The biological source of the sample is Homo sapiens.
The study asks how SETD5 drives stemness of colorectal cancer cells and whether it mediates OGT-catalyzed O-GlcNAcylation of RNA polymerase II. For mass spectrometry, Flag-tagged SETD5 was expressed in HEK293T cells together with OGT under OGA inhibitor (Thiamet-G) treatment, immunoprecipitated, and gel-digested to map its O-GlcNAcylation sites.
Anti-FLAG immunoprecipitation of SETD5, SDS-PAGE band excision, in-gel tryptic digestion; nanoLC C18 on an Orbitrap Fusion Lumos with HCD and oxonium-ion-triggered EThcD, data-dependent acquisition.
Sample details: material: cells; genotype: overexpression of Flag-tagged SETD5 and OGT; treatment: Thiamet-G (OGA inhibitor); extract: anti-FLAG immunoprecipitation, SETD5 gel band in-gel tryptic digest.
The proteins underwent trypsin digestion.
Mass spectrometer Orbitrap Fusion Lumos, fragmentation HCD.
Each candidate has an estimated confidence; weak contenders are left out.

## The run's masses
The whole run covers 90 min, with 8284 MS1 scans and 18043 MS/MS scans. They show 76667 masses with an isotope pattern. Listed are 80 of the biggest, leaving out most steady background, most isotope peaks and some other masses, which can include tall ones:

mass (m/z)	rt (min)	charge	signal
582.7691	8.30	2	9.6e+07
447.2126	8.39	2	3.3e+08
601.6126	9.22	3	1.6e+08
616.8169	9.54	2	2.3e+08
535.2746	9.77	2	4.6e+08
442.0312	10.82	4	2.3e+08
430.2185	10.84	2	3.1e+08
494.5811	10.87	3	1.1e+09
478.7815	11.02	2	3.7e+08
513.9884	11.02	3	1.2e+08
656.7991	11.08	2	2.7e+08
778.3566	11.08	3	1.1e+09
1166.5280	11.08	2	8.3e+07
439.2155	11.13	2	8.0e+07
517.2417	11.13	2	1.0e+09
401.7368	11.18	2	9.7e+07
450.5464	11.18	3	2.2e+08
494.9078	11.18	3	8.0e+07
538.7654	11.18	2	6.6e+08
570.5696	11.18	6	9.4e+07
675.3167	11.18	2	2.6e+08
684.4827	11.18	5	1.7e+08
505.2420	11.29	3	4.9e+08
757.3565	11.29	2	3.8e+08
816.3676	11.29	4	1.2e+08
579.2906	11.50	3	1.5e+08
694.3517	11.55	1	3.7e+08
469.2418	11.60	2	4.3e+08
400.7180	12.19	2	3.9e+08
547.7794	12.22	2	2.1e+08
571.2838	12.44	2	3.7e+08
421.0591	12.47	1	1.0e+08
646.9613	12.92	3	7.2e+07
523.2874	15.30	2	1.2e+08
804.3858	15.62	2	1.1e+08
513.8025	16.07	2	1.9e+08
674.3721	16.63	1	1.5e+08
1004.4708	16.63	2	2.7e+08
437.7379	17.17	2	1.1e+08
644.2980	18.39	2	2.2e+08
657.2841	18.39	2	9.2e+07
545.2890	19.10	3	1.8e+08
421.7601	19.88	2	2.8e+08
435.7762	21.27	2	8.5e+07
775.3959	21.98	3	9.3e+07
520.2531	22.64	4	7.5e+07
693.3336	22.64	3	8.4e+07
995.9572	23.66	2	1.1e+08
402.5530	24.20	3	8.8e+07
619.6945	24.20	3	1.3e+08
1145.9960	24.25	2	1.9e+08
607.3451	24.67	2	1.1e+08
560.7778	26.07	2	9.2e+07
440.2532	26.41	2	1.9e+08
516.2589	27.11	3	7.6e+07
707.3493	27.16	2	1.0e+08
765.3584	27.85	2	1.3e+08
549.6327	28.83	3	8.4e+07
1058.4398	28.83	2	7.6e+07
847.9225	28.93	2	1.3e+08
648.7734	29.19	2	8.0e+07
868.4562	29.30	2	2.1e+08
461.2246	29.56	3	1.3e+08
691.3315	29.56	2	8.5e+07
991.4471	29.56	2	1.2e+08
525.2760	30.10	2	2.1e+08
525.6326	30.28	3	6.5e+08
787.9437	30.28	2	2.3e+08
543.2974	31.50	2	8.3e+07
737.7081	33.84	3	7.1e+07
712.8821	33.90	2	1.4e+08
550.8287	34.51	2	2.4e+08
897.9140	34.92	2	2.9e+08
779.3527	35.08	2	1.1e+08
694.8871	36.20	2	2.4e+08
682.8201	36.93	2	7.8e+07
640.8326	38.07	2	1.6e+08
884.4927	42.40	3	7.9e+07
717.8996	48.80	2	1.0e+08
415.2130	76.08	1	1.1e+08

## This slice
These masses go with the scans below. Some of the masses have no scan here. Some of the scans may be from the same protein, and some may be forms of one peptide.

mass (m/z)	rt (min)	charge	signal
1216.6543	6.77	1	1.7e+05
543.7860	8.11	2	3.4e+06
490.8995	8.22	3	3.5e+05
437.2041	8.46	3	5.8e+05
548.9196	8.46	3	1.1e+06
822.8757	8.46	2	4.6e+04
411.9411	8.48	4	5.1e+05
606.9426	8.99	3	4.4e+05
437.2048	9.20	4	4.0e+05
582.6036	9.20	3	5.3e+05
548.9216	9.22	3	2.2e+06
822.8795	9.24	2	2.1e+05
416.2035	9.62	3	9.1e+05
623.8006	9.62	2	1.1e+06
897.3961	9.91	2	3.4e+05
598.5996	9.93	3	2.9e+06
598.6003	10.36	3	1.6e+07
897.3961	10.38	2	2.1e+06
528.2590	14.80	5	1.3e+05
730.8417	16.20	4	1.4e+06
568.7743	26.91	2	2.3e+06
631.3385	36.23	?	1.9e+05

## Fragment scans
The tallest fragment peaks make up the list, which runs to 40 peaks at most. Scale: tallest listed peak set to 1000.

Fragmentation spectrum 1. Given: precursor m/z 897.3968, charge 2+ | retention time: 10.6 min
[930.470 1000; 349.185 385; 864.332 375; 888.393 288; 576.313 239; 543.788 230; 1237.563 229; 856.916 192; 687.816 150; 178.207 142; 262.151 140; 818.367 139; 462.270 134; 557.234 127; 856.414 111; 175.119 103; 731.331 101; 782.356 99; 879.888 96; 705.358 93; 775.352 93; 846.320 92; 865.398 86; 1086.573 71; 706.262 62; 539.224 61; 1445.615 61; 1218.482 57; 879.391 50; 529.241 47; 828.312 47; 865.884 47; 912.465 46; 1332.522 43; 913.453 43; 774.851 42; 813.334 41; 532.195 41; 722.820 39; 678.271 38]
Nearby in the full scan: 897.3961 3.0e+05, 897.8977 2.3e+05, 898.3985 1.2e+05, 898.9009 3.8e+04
Peak identities: {"175.119": "y1", "262.151": "y2", "349.185": "y3", "462.270": "y4", "529.241": "a6", "532.195": "internal SHC(+47.98)R", "539.224": "b6-H2O", "543.788": "y9^2+", "557.234": "b6", "576.313": "y5", "687.816": "y11^2+", "705.358": "y6", "722.820": "y12-NH3^2+", "731.331": "y12^2+", "774.851": "y13^2+", "818.367": "y14^2+", "846.320": "b8-H2O", "864.332": "b8", "888.393": "parent-H2O^2+", "912.465": "y8-H2O", "930.470": "y8", "1086.573": "y9", "1218.482": "b11", "1237.563": "y10", "1332.522": "b12", "1445.615": "b13"}
Putative peptide: GTSSSHC(+47.98)RPQENISSR
Est. probability: 90%
Protein: Histone-lysine N-methyltransferase SETD5 (SETD5, Q9C0A6)

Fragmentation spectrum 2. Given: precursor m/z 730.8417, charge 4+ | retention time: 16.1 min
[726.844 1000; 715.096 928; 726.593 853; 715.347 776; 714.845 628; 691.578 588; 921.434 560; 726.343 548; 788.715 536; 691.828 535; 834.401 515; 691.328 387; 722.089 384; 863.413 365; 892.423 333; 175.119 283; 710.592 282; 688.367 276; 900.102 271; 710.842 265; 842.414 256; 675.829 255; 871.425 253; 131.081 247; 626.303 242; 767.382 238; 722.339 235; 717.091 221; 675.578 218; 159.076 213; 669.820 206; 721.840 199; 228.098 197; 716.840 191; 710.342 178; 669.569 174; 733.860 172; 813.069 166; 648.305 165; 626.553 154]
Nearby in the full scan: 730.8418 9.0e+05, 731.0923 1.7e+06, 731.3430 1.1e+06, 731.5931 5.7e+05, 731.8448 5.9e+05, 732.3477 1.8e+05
Peak identities: {"131.081": "a2", "159.076": "b2", "175.119": "y1", "228.098": "b3-H2O", "669.569": "y22^4+", "669.820": "y22^4+ iso1", "688.367": "y6", "691.328": "y23^4+", "691.578": "y23^4+ iso1", "691.828": "y23^4+ iso2", "714.845": "parent-CH4SO^4+", "715.096": "parent-CH4SO^4+ iso1", "715.347": "parent-CH4SO^4+ iso2", "726.343": "parent-H2O^4+", "726.593": "parent-NH3^4+", "726.844": "parent-NH3^4+ iso1", "733.860": "y12^2+", "788.715": "y19^3+", "834.401": "y20^3+", "863.413": "y21^3+", "892.423": "y22^3+", "921.434": "y23^3+"}
Putative peptide: GTSSSHC(+57.02)RPQENISSRW(+15.99)M(+15.99)VPTSVER
Est. probability: 35%
Protein: Histone-lysine N-methyltransferase SETD5 (SETD5, Q9C0A6), if the peptide is right

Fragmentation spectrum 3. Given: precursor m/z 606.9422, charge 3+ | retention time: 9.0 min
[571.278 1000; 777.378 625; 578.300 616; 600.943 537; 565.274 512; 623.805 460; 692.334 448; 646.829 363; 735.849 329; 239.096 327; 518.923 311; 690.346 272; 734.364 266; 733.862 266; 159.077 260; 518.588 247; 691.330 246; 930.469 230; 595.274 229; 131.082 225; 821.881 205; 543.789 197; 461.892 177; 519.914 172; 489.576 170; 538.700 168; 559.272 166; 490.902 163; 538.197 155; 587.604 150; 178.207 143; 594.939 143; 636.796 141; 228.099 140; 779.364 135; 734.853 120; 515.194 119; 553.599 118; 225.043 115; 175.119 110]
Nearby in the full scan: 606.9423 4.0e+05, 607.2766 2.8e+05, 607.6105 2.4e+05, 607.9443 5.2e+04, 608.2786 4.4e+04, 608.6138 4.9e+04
Peak identities: none made
Putative peptide: no reliable match

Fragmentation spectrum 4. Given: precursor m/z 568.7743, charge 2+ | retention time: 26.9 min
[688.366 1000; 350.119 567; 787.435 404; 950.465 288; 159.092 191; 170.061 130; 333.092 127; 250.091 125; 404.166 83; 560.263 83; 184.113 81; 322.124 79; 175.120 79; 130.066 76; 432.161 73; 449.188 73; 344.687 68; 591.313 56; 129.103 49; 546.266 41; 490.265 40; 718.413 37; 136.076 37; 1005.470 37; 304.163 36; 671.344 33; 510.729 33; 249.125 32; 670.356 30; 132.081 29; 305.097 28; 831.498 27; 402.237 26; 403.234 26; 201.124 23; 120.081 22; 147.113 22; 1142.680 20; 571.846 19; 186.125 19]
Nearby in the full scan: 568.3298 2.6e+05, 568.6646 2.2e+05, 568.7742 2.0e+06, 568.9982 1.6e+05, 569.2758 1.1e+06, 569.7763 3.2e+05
Peak identities: {"159.092": "W immonium", "175.120": "y1", "304.163": "y2", "322.124": "a2", "344.687": "y6^2+", "350.119": "b2", "403.234": "y3", "449.188": "b3", "490.265": "y4", "560.263": "parent-NH3^2+", "591.313": "y5", "670.356": "y6-H2O", "671.344": "y6-NH3", "688.366": "y6", "787.435": "y7", "950.465": "y8"}
Putative peptide: WM(+31.99)VPTSVER
Est. probability: 90%
Protein: Histone-lysine N-methyltransferase SETD5 (SETD5, Q9C0A6)

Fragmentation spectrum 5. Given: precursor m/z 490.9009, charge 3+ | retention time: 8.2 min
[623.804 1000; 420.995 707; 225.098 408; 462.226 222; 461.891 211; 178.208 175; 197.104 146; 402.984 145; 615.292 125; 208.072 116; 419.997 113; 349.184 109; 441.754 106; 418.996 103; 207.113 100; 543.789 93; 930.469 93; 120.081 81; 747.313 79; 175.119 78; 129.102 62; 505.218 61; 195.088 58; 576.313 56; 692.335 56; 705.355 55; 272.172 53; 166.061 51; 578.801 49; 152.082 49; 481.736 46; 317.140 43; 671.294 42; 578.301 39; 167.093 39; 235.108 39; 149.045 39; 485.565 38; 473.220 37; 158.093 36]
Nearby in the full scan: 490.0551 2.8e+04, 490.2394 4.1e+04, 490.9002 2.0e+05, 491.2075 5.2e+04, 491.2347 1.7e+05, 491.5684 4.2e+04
Compared with scan 1, the neutral mass is about 323.10 Da lighter. Shared peaks include scan 1's y1, y3, y5, y6, y8 and y9^2+.
Peak identities: {"158.093": "y1-NH3", "175.119": "y1", "197.104": "a2", "225.098": "b2", "317.140": "internal C(+57.02)R", "349.184": "y3", "461.891": "y11^3+", "462.226": "y11^3+ iso1", "505.218": "b8^2+", "543.789": "y9^2+", "576.313": "y5", "615.292": "y10-NH3^2+", "623.804": "y10^2+", "692.335": "y11^2+", "705.355": "y6", "930.469": "y8"}
Putative peptide: SHC(+57.02)RPQENISSR
Est. probability: 99%
Protein: Histone-lysine N-methyltransferase SETD5 (SETD5, Q9C0A6)

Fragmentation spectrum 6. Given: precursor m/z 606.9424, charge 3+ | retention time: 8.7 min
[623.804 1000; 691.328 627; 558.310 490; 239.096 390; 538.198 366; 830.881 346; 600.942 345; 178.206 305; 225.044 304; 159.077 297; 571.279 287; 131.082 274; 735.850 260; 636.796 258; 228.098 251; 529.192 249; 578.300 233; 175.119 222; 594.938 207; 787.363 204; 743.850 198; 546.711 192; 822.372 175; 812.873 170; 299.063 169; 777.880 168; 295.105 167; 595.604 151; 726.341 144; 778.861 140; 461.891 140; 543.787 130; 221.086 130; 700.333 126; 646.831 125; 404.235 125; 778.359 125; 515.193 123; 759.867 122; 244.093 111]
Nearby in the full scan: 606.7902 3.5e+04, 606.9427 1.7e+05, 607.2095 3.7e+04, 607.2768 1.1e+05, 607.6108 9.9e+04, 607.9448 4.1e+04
Peak identities: {"131.082": "a2", "159.077": "b2", "175.119": "y1", "228.098": "b3-H2O", "244.093": "internal EN", "543.787": "y9^2+", "600.942": "parent-H2O^3+", "623.804": "y10^2+", "691.328": "y11-H2O^2+", "700.333": "y11^2+", "743.850": "y12^2+", "778.359": "y13-H2O^2+", "778.861": "y13-H2O^2+ iso1", "787.363": "y13^2+", "822.372": "y14-NH3^2+", "830.881": "y14^2+"}
Putative peptide: GTSSSH(+15.99)C(+57.02)RPQENISSR
Est. probability: 40%
Protein: Histone-lysine N-methyltransferase SETD5 (SETD5, Q9C0A6), if the peptide is right

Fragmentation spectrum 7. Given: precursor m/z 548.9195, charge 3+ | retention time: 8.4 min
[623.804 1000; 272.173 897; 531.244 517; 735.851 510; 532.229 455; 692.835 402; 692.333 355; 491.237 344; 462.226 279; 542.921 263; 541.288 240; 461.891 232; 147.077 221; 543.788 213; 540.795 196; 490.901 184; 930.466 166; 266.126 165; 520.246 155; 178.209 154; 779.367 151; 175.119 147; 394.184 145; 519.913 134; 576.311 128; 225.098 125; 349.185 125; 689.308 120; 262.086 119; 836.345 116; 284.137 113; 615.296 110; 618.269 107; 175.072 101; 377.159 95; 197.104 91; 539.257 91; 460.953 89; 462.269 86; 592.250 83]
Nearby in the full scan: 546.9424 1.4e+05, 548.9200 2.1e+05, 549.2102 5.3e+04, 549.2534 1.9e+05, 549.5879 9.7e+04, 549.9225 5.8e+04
Against scan 5, the neutral mass is about 174.06 Da heavier. The peaks in common include scan 5's y1, y3, y5, y8, y9^2+, y10^2+, y11^2+ and y11^3+. Shifted by that mass, divided by the ion's charge: scan 5's b8^2+ to 592.250 (b10^2+ here).
Peak identities: {"147.077": "a2", "175.072": "b2", "175.119": "y1", "349.185": "y3", "461.891": "y11^3+", "462.226": "y11^3+ iso1", "462.269": "y4", "490.901": "y12^3+", "519.913": "y13^3+", "520.246": "y13^3+ iso1", "542.921": "parent-H2O^3+", "543.788": "y9^2+", "576.311": "y5", "592.250": "b10^2+", "615.296": "y10-NH3^2+", "623.804": "y10^2+", "692.333": "y11^2+", "692.835": "y11^2+ iso1", "735.851": "y12^2+", "779.367": "y13^2+", "930.466": "y8"}
Putative peptide: SSSHC(+57.02)RPQENISSR
Est. probability: 99%
Protein: Histone-lysine N-methyltransferase SETD5 (SETD5, Q9C0A6)

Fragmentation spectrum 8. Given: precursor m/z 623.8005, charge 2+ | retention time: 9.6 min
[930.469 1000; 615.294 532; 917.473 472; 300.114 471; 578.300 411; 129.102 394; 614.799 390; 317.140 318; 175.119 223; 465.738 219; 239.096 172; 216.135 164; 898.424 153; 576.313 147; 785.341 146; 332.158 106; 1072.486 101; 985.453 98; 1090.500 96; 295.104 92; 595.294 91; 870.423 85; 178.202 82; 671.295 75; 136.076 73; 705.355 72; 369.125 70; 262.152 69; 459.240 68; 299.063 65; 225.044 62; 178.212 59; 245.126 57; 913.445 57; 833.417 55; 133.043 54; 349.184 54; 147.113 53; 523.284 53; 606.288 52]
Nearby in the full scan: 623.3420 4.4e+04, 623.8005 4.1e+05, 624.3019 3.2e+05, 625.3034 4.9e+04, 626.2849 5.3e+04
Compared with scan 5, this peptide measures about 224.09 Da lighter. Shared peaks include that scan's y1, y3, y5, y6 and y8.
Peak identities: {"133.043": "a1", "175.119": "y1", "245.126": "y2-NH3", "262.152": "y2", "300.114": "b2-NH3", "317.140": "b2", "332.158": "y3-NH3", "349.184": "y3", "465.738": "y8^2+", "576.313": "y5", "614.799": "parent-H2O^2+", "615.294": "parent-NH3^2+", "671.295": "b5", "705.355": "y6", "785.341": "b6", "833.417": "y7", "870.423": "a7", "898.424": "b7", "913.445": "y8-NH3", "930.469": "y8", "985.453": "b8", "1072.486": "b9"}
Putative peptide: C(+57.02)RPQENISSR
Est. probability: 99%
Protein: Histone-lysine N-methyltransferase SETD5 (SETD5, Q9C0A6)

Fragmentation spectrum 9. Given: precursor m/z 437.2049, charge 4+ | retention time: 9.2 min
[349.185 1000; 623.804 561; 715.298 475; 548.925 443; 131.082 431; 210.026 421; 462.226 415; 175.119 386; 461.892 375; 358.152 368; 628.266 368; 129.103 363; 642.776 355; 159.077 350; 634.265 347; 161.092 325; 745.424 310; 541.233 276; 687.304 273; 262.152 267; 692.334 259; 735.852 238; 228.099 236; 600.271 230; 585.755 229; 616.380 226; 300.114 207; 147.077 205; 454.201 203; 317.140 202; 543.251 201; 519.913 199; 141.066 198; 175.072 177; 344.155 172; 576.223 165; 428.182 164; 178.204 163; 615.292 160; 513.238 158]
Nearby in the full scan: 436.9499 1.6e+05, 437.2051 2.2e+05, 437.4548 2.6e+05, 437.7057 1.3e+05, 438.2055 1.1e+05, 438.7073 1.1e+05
Relative to scan 7, the neutral mass is about 101.05 Da heavier. Recurring here: that scan's y1, y3, y10^2+, y11^2+, y11^3+, y12^2+ and y13^3+. Moved by the same mass, divided by the ion's charge: that scan's b10^2+ to 642.776 (b11^2+ here).
Peak identities: {"147.077": "internal SS-CO", "161.092": "a2", "175.072": "internal SS", "175.119": "y1", "262.152": "y2", "317.140": "internal C(+57.02)R", "349.185": "y3", "454.201": "internal HC(+57.02)R", "461.892": "y11^3+", "462.226": "y11^3+ iso1", "519.913": "y13^3+", "541.233": "internal SHC(+57.02)R", "548.925": "y14^3+", "585.755": "b10^2+", "615.292": "y10-NH3^2+", "623.804": "y10^2+", "634.265": "b11-NH3^2+", "642.776": "b11^2+", "692.334": "y11^2+", "735.852": "y12^2+"}
Putative peptide: TSSSHC(+57.02)RPQENISSR
Est. probability: 99%
Protein: Histone-lysine N-methyltransferase SETD5 (SETD5, Q9C0A6)

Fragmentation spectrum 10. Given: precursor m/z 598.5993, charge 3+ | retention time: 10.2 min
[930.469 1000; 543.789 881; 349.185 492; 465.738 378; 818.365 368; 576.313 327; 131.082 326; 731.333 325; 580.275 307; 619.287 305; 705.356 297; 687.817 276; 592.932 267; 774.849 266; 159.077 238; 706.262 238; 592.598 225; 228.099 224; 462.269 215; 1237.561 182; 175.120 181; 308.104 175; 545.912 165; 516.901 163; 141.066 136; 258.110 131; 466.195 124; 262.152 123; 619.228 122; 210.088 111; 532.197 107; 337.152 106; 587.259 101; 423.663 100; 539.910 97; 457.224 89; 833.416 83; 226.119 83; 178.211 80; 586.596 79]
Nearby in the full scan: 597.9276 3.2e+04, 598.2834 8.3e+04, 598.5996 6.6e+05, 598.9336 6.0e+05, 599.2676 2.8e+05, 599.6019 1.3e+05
The same neutral mass as scan 1, in a different charge state and at about the same time. Recurring here: scan 1's y6, y8, y9^2+, y10, y11^2+, y12^2+, y13^2+ and y14^2+.
Peak identities: {"131.082": "a2", "141.066": "b2-H2O", "159.077": "b2", "175.120": "y1", "226.119": "internal PQ", "228.099": "b3-H2O", "258.110": "internal QE", "262.152": "y2", "308.104": "internal C(+47.98)R", "349.185": "y3", "423.663": "b8-H2O^2+", "457.224": "y8-NH3^2+", "462.269": "y4", "465.738": "y8^2+", "516.901": "y13^3+", "532.197": "internal SHC(+47.98)R", "543.789": "y9^2+", "545.912": "y14^3+", "576.313": "y5", "592.598": "parent-H2O^3+", "592.932": "parent-NH3^3+", "619.287": "y10^2+", "687.817": "y11^2+", "705.356": "y6", "731.333": "y12^2+", "774.849": "y13^2+", "818.365": "y14^2+", "833.416": "y7", "930.469": "y8", "1237.561": "y10"}
Putative peptide: GTSSSHC(+47.98)RPQENISSR
Est. probability: 90%
Protein: Histone-lysine N-methyltransferase SETD5 (SETD5, Q9C0A6)

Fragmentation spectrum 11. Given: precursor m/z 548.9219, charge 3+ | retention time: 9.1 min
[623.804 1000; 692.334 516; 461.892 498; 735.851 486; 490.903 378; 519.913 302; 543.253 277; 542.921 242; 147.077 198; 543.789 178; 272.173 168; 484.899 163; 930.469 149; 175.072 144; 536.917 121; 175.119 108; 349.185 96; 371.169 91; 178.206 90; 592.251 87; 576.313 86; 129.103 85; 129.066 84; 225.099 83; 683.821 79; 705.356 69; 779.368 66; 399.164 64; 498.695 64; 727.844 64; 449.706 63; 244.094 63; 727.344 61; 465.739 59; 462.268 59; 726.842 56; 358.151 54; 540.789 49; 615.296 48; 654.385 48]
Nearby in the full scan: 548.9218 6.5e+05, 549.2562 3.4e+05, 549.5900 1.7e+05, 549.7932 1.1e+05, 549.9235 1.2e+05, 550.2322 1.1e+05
The same precursor as scan 7. Recurring here: that scan's y9^2+, y10^2+, y11^2+, y11^3+, y12^2+, y12^3+, y13^2+ and y13^3+.
Peak identities: {"147.077": "a2", "175.072": "b2", "175.119": "y1", "225.099": "internal SH", "244.094": "b3-H2O", "349.185": "y3", "358.151": "b6^2+", "371.169": "a4", "399.164": "b4", "461.892": "y11^3+", "462.268": "y4", "465.739": "y8^2+", "490.903": "y12^3+", "519.913": "y13^3+", "542.921": "parent-H2O^3+", "543.253": "parent-NH3^3+", "543.789": "y9^2+", "576.313": "y5", "592.251": "b10^2+", "615.296": "y10-NH3^2+", "623.804": "y10^2+", "683.821": "y11-NH3^2+", "692.334": "y11^2+", "705.356": "y6", "726.842": "y12-H2O^2+", "727.344": "y12-NH3^2+", "727.844": "y12-NH3^2+ iso1", "735.851": "y12^2+", "779.368": "y13^2+", "930.469": "y8"}
Putative peptide: SSSHC(+57.02)RPQENISSR
Est. probability: 99%
Protein: Histone-lysine N-methyltransferase SETD5 (SETD5, Q9C0A6)

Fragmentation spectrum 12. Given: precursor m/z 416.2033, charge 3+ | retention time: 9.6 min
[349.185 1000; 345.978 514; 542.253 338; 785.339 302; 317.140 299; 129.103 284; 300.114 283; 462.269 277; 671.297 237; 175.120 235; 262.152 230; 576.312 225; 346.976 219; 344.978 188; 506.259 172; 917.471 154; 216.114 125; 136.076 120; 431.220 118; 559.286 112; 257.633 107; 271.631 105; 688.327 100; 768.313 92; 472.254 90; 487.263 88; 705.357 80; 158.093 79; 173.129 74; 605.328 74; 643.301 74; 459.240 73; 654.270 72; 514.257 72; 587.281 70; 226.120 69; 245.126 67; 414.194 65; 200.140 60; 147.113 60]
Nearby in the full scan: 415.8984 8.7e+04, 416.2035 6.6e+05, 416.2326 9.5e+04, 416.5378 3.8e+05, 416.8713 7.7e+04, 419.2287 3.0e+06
The same neutral mass as scan 8, at another charge and at about the same time. The peaks in common include scan 8's b2, b5, b6, y1, y2, y3, y5 and y6.
Peak identities: {"158.093": "y1-NH3", "175.120": "y1", "226.120": "internal PQ", "245.126": "y2-NH3", "262.152": "y2", "271.631": "b4^2+", "300.114": "b2-NH3", "317.140": "b2", "349.185": "y3", "414.194": "b3", "462.269": "y4", "514.257": "a4", "542.253": "b4", "559.286": "y5-NH3", "576.312": "y5", "643.301": "a5", "654.270": "b5-NH3", "671.297": "b5", "688.327": "y6-NH3", "705.357": "y6", "768.313": "b6-NH3", "785.339": "b6"}
Putative peptide: C(+57.02)RPQENISSR
Est. probability: 99%
Protein: Histone-lysine N-methyltransferase SETD5 (SETD5, Q9C0A6)

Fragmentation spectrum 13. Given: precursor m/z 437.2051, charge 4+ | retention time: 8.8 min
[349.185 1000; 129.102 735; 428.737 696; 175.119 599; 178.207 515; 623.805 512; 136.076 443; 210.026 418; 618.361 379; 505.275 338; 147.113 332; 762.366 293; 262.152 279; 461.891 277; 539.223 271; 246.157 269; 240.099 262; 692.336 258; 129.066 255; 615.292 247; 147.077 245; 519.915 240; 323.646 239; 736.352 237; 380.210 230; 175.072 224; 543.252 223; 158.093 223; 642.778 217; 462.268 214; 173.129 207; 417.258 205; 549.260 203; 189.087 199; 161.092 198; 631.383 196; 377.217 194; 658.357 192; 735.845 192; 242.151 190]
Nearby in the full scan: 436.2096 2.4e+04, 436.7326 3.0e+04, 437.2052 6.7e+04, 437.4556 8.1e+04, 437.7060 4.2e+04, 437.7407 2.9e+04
The same precursor as scan 9 and at about the same time. Shared peaks include that scan's y1, y2, y3, y10^2+, y11^2+, y11^3+, y12^2+ and y13^3+.
Peak identities: {"158.093": "y1-NH3", "161.092": "a2", "175.119": "y1", "189.087": "b2", "262.152": "y2", "349.185": "y3", "461.891": "y11^3+", "462.268": "y4", "519.915": "y13^3+", "615.292": "y10-NH3^2+", "623.805": "y10^2+", "642.778": "b11^2+", "692.336": "y11^2+", "735.845": "y12^2+", "736.352": "y12^2+ iso1"}
Putative peptide: TSSSHC(+57.02)RPQENISSR
Est. probability: 99%
Protein: Histone-lysine N-methyltransferase SETD5 (SETD5, Q9C0A6)

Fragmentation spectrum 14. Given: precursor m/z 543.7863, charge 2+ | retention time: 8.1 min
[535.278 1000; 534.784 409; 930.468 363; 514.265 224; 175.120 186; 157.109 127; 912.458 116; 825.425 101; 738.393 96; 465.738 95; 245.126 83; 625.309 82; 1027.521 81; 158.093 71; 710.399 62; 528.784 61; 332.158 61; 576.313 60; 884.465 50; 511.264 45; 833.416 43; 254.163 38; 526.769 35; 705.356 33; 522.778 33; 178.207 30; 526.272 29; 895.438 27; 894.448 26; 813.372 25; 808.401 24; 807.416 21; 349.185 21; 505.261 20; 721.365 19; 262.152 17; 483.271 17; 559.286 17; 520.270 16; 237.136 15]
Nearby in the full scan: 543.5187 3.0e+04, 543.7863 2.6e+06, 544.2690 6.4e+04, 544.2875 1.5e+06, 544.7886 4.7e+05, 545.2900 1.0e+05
Compared with scan 8, this peptide measures about 160.03 Da lighter. Shared peaks include that scan's y1, y2, y3, y5, y6, y7, y8 and y8^2+. Moved by the same mass: that scan's b5 to 511.264 (b4 here), b6 to 625.309 (b5 here), b7 to 738.393 (b6 here), b8 to 825.425 (b7 here), b9 to 912.458 (b8 here).
Peak identities: {"157.109": "y1-H2O", "158.093": "y1-NH3", "175.120": "y1", "237.136": "b2-NH3", "245.126": "y2-NH3", "254.163": "b2", "262.152": "y2", "332.158": "y3-NH3", "349.185": "y3", "465.738": "y8^2+", "483.271": "a4", "511.264": "b4", "534.784": "parent-H2O^2+", "535.278": "parent-NH3^2+", "559.286": "y5-NH3", "576.313": "y5", "625.309": "b5", "705.356": "y6", "710.399": "a6", "721.365": "b6-NH3", "738.393": "b6", "807.416": "b7-H2O", "808.401": "b7-NH3", "825.425": "b7", "833.416": "y7", "884.465": "a8", "894.448": "b8-H2O", "895.438": "b8-NH3", "912.458": "b8", "930.468": "y8"}
Putative peptide: RPQENISSR
Est. probability: 99%
Protein: Histone-lysine N-methyltransferase SETD5 (SETD5, Q9C0A6)

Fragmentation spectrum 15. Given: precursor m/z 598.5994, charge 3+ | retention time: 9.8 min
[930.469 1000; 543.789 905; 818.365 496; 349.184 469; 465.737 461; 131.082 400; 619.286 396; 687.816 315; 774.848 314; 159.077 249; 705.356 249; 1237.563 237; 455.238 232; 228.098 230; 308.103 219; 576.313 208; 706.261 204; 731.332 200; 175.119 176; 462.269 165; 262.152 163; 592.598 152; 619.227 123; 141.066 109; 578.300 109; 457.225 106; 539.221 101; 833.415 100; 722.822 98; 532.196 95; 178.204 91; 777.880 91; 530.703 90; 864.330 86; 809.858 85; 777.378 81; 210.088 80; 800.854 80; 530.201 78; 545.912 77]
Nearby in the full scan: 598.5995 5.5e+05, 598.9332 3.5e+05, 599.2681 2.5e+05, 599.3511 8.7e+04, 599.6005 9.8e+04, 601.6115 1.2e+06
The same precursor as scan 10 and at about the same time. Recurring here: that scan's y9^2+, y10, y10^2+, y11^2+, y12^2+, y13^2+, y14^2+ and y14^3+.
Peak identities: {"131.082": "a2", "141.066": "b2-H2O", "159.077": "b2", "175.119": "y1", "228.098": "b3-H2O", "262.152": "y2", "308.103": "internal C(+47.98)R", "349.184": "y3", "457.225": "y8-NH3^2+", "462.269": "y4", "465.737": "y8^2+", "532.196": "internal SHC(+47.98)R", "539.221": "b6-H2O", "543.789": "y9^2+", "545.912": "y14^3+", "576.313": "y5", "592.598": "parent-H2O^3+", "619.286": "y10^2+", "687.816": "y11^2+", "705.356": "y6", "722.822": "y12-NH3^2+", "731.332": "y12^2+", "774.848": "y13^2+", "809.858": "y14-NH3^2+", "818.365": "y14^2+", "833.415": "y7", "864.330": "b8", "930.469": "y8", "1237.563": "y10"}
Putative peptide: GTSSSHC(+47.98)RPQENISSR
Est. probability: 90%
Protein: Histone-lysine N-methyltransferase SETD5 (SETD5, Q9C0A6)

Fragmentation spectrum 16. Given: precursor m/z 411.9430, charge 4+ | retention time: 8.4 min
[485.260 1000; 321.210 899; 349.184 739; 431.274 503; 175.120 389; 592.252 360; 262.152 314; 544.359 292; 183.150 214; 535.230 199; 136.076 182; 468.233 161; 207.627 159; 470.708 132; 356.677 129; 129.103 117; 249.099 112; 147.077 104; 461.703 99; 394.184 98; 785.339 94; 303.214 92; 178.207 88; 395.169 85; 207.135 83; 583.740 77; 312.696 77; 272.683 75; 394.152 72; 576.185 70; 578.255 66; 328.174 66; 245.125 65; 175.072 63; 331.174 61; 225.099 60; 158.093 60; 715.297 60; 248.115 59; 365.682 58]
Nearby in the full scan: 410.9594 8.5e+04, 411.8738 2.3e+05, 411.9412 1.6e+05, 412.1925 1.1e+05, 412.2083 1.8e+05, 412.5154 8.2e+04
Same neutral mass as scan 11, in a different charge state. The peaks in common include scan 11's b2, b10^2+, y1 and y3.
Peak identities: {"147.077": "a2", "158.093": "y1-NH3", "175.072": "b2", "175.120": "y1", "245.125": "y2-NH3", "262.152": "y2", "331.174": "y3-H2O", "349.184": "y3", "395.169": "b10^3+", "461.703": "b8-H2O^2+", "470.708": "b8^2+", "535.230": "b9^2+", "583.740": "b10-NH3^2+", "592.252": "b10^2+", "715.297": "b6"}
Putative peptide: SSSHC(+57.02)RPQENISSR
Est. probability: 99%
Protein: Histone-lysine N-methyltransferase SETD5 (SETD5, Q9C0A6)

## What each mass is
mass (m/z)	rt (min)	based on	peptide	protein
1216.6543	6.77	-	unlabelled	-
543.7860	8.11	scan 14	RPQENISSR	SETD5
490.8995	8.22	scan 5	SHC(+57.02)RPQENISSR	SETD5
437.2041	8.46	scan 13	TSSSHC(+57.02)RPQENISSR	SETD5
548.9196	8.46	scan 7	SSSHC(+57.02)RPQENISSR	SETD5
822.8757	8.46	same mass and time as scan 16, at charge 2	SSSHC(+57.02)RPQENISSR	SETD5
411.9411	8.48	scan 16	SSSHC(+57.02)RPQENISSR	SETD5
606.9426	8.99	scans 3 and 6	GTSSSH(+15.99)C(+57.02)RPQENISSR (only a guess)	SETD5, if the peptide is right
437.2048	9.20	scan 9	TSSSHC(+57.02)RPQENISSR	SETD5
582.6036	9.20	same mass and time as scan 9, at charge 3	TSSSHC(+57.02)RPQENISSR	SETD5
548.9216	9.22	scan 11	SSSHC(+57.02)RPQENISSR	SETD5
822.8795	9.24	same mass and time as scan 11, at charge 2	SSSHC(+57.02)RPQENISSR	SETD5
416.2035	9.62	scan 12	C(+57.02)RPQENISSR	SETD5
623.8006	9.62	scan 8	C(+57.02)RPQENISSR	SETD5
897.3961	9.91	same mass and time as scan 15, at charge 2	GTSSSHC(+47.98)RPQENISSR	SETD5
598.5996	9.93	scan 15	GTSSSHC(+47.98)RPQENISSR	SETD5
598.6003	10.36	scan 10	GTSSSHC(+47.98)RPQENISSR	SETD5
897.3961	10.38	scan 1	GTSSSHC(+47.98)RPQENISSR	SETD5
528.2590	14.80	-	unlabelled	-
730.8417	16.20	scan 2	GTSSSHC(+57.02)RPQENISSRW(+15.99)M(+15.99)VPTSVER (only a guess)	SETD5, if the peptide is right
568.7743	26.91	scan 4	WM(+31.99)VPTSVER	SETD5
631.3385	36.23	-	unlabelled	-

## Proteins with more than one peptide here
- Scans 1, 4, 5, 7, 8, 9, 10, 11, 12, 13, 14, 15 and 16: 7 peptides of Histone-lysine N-methyltransferase SETD5 (SETD5, Q9C0A6). These scans cover residues 1150-1174 of its 1442 residues. Scans 2 and 6 may belong here too.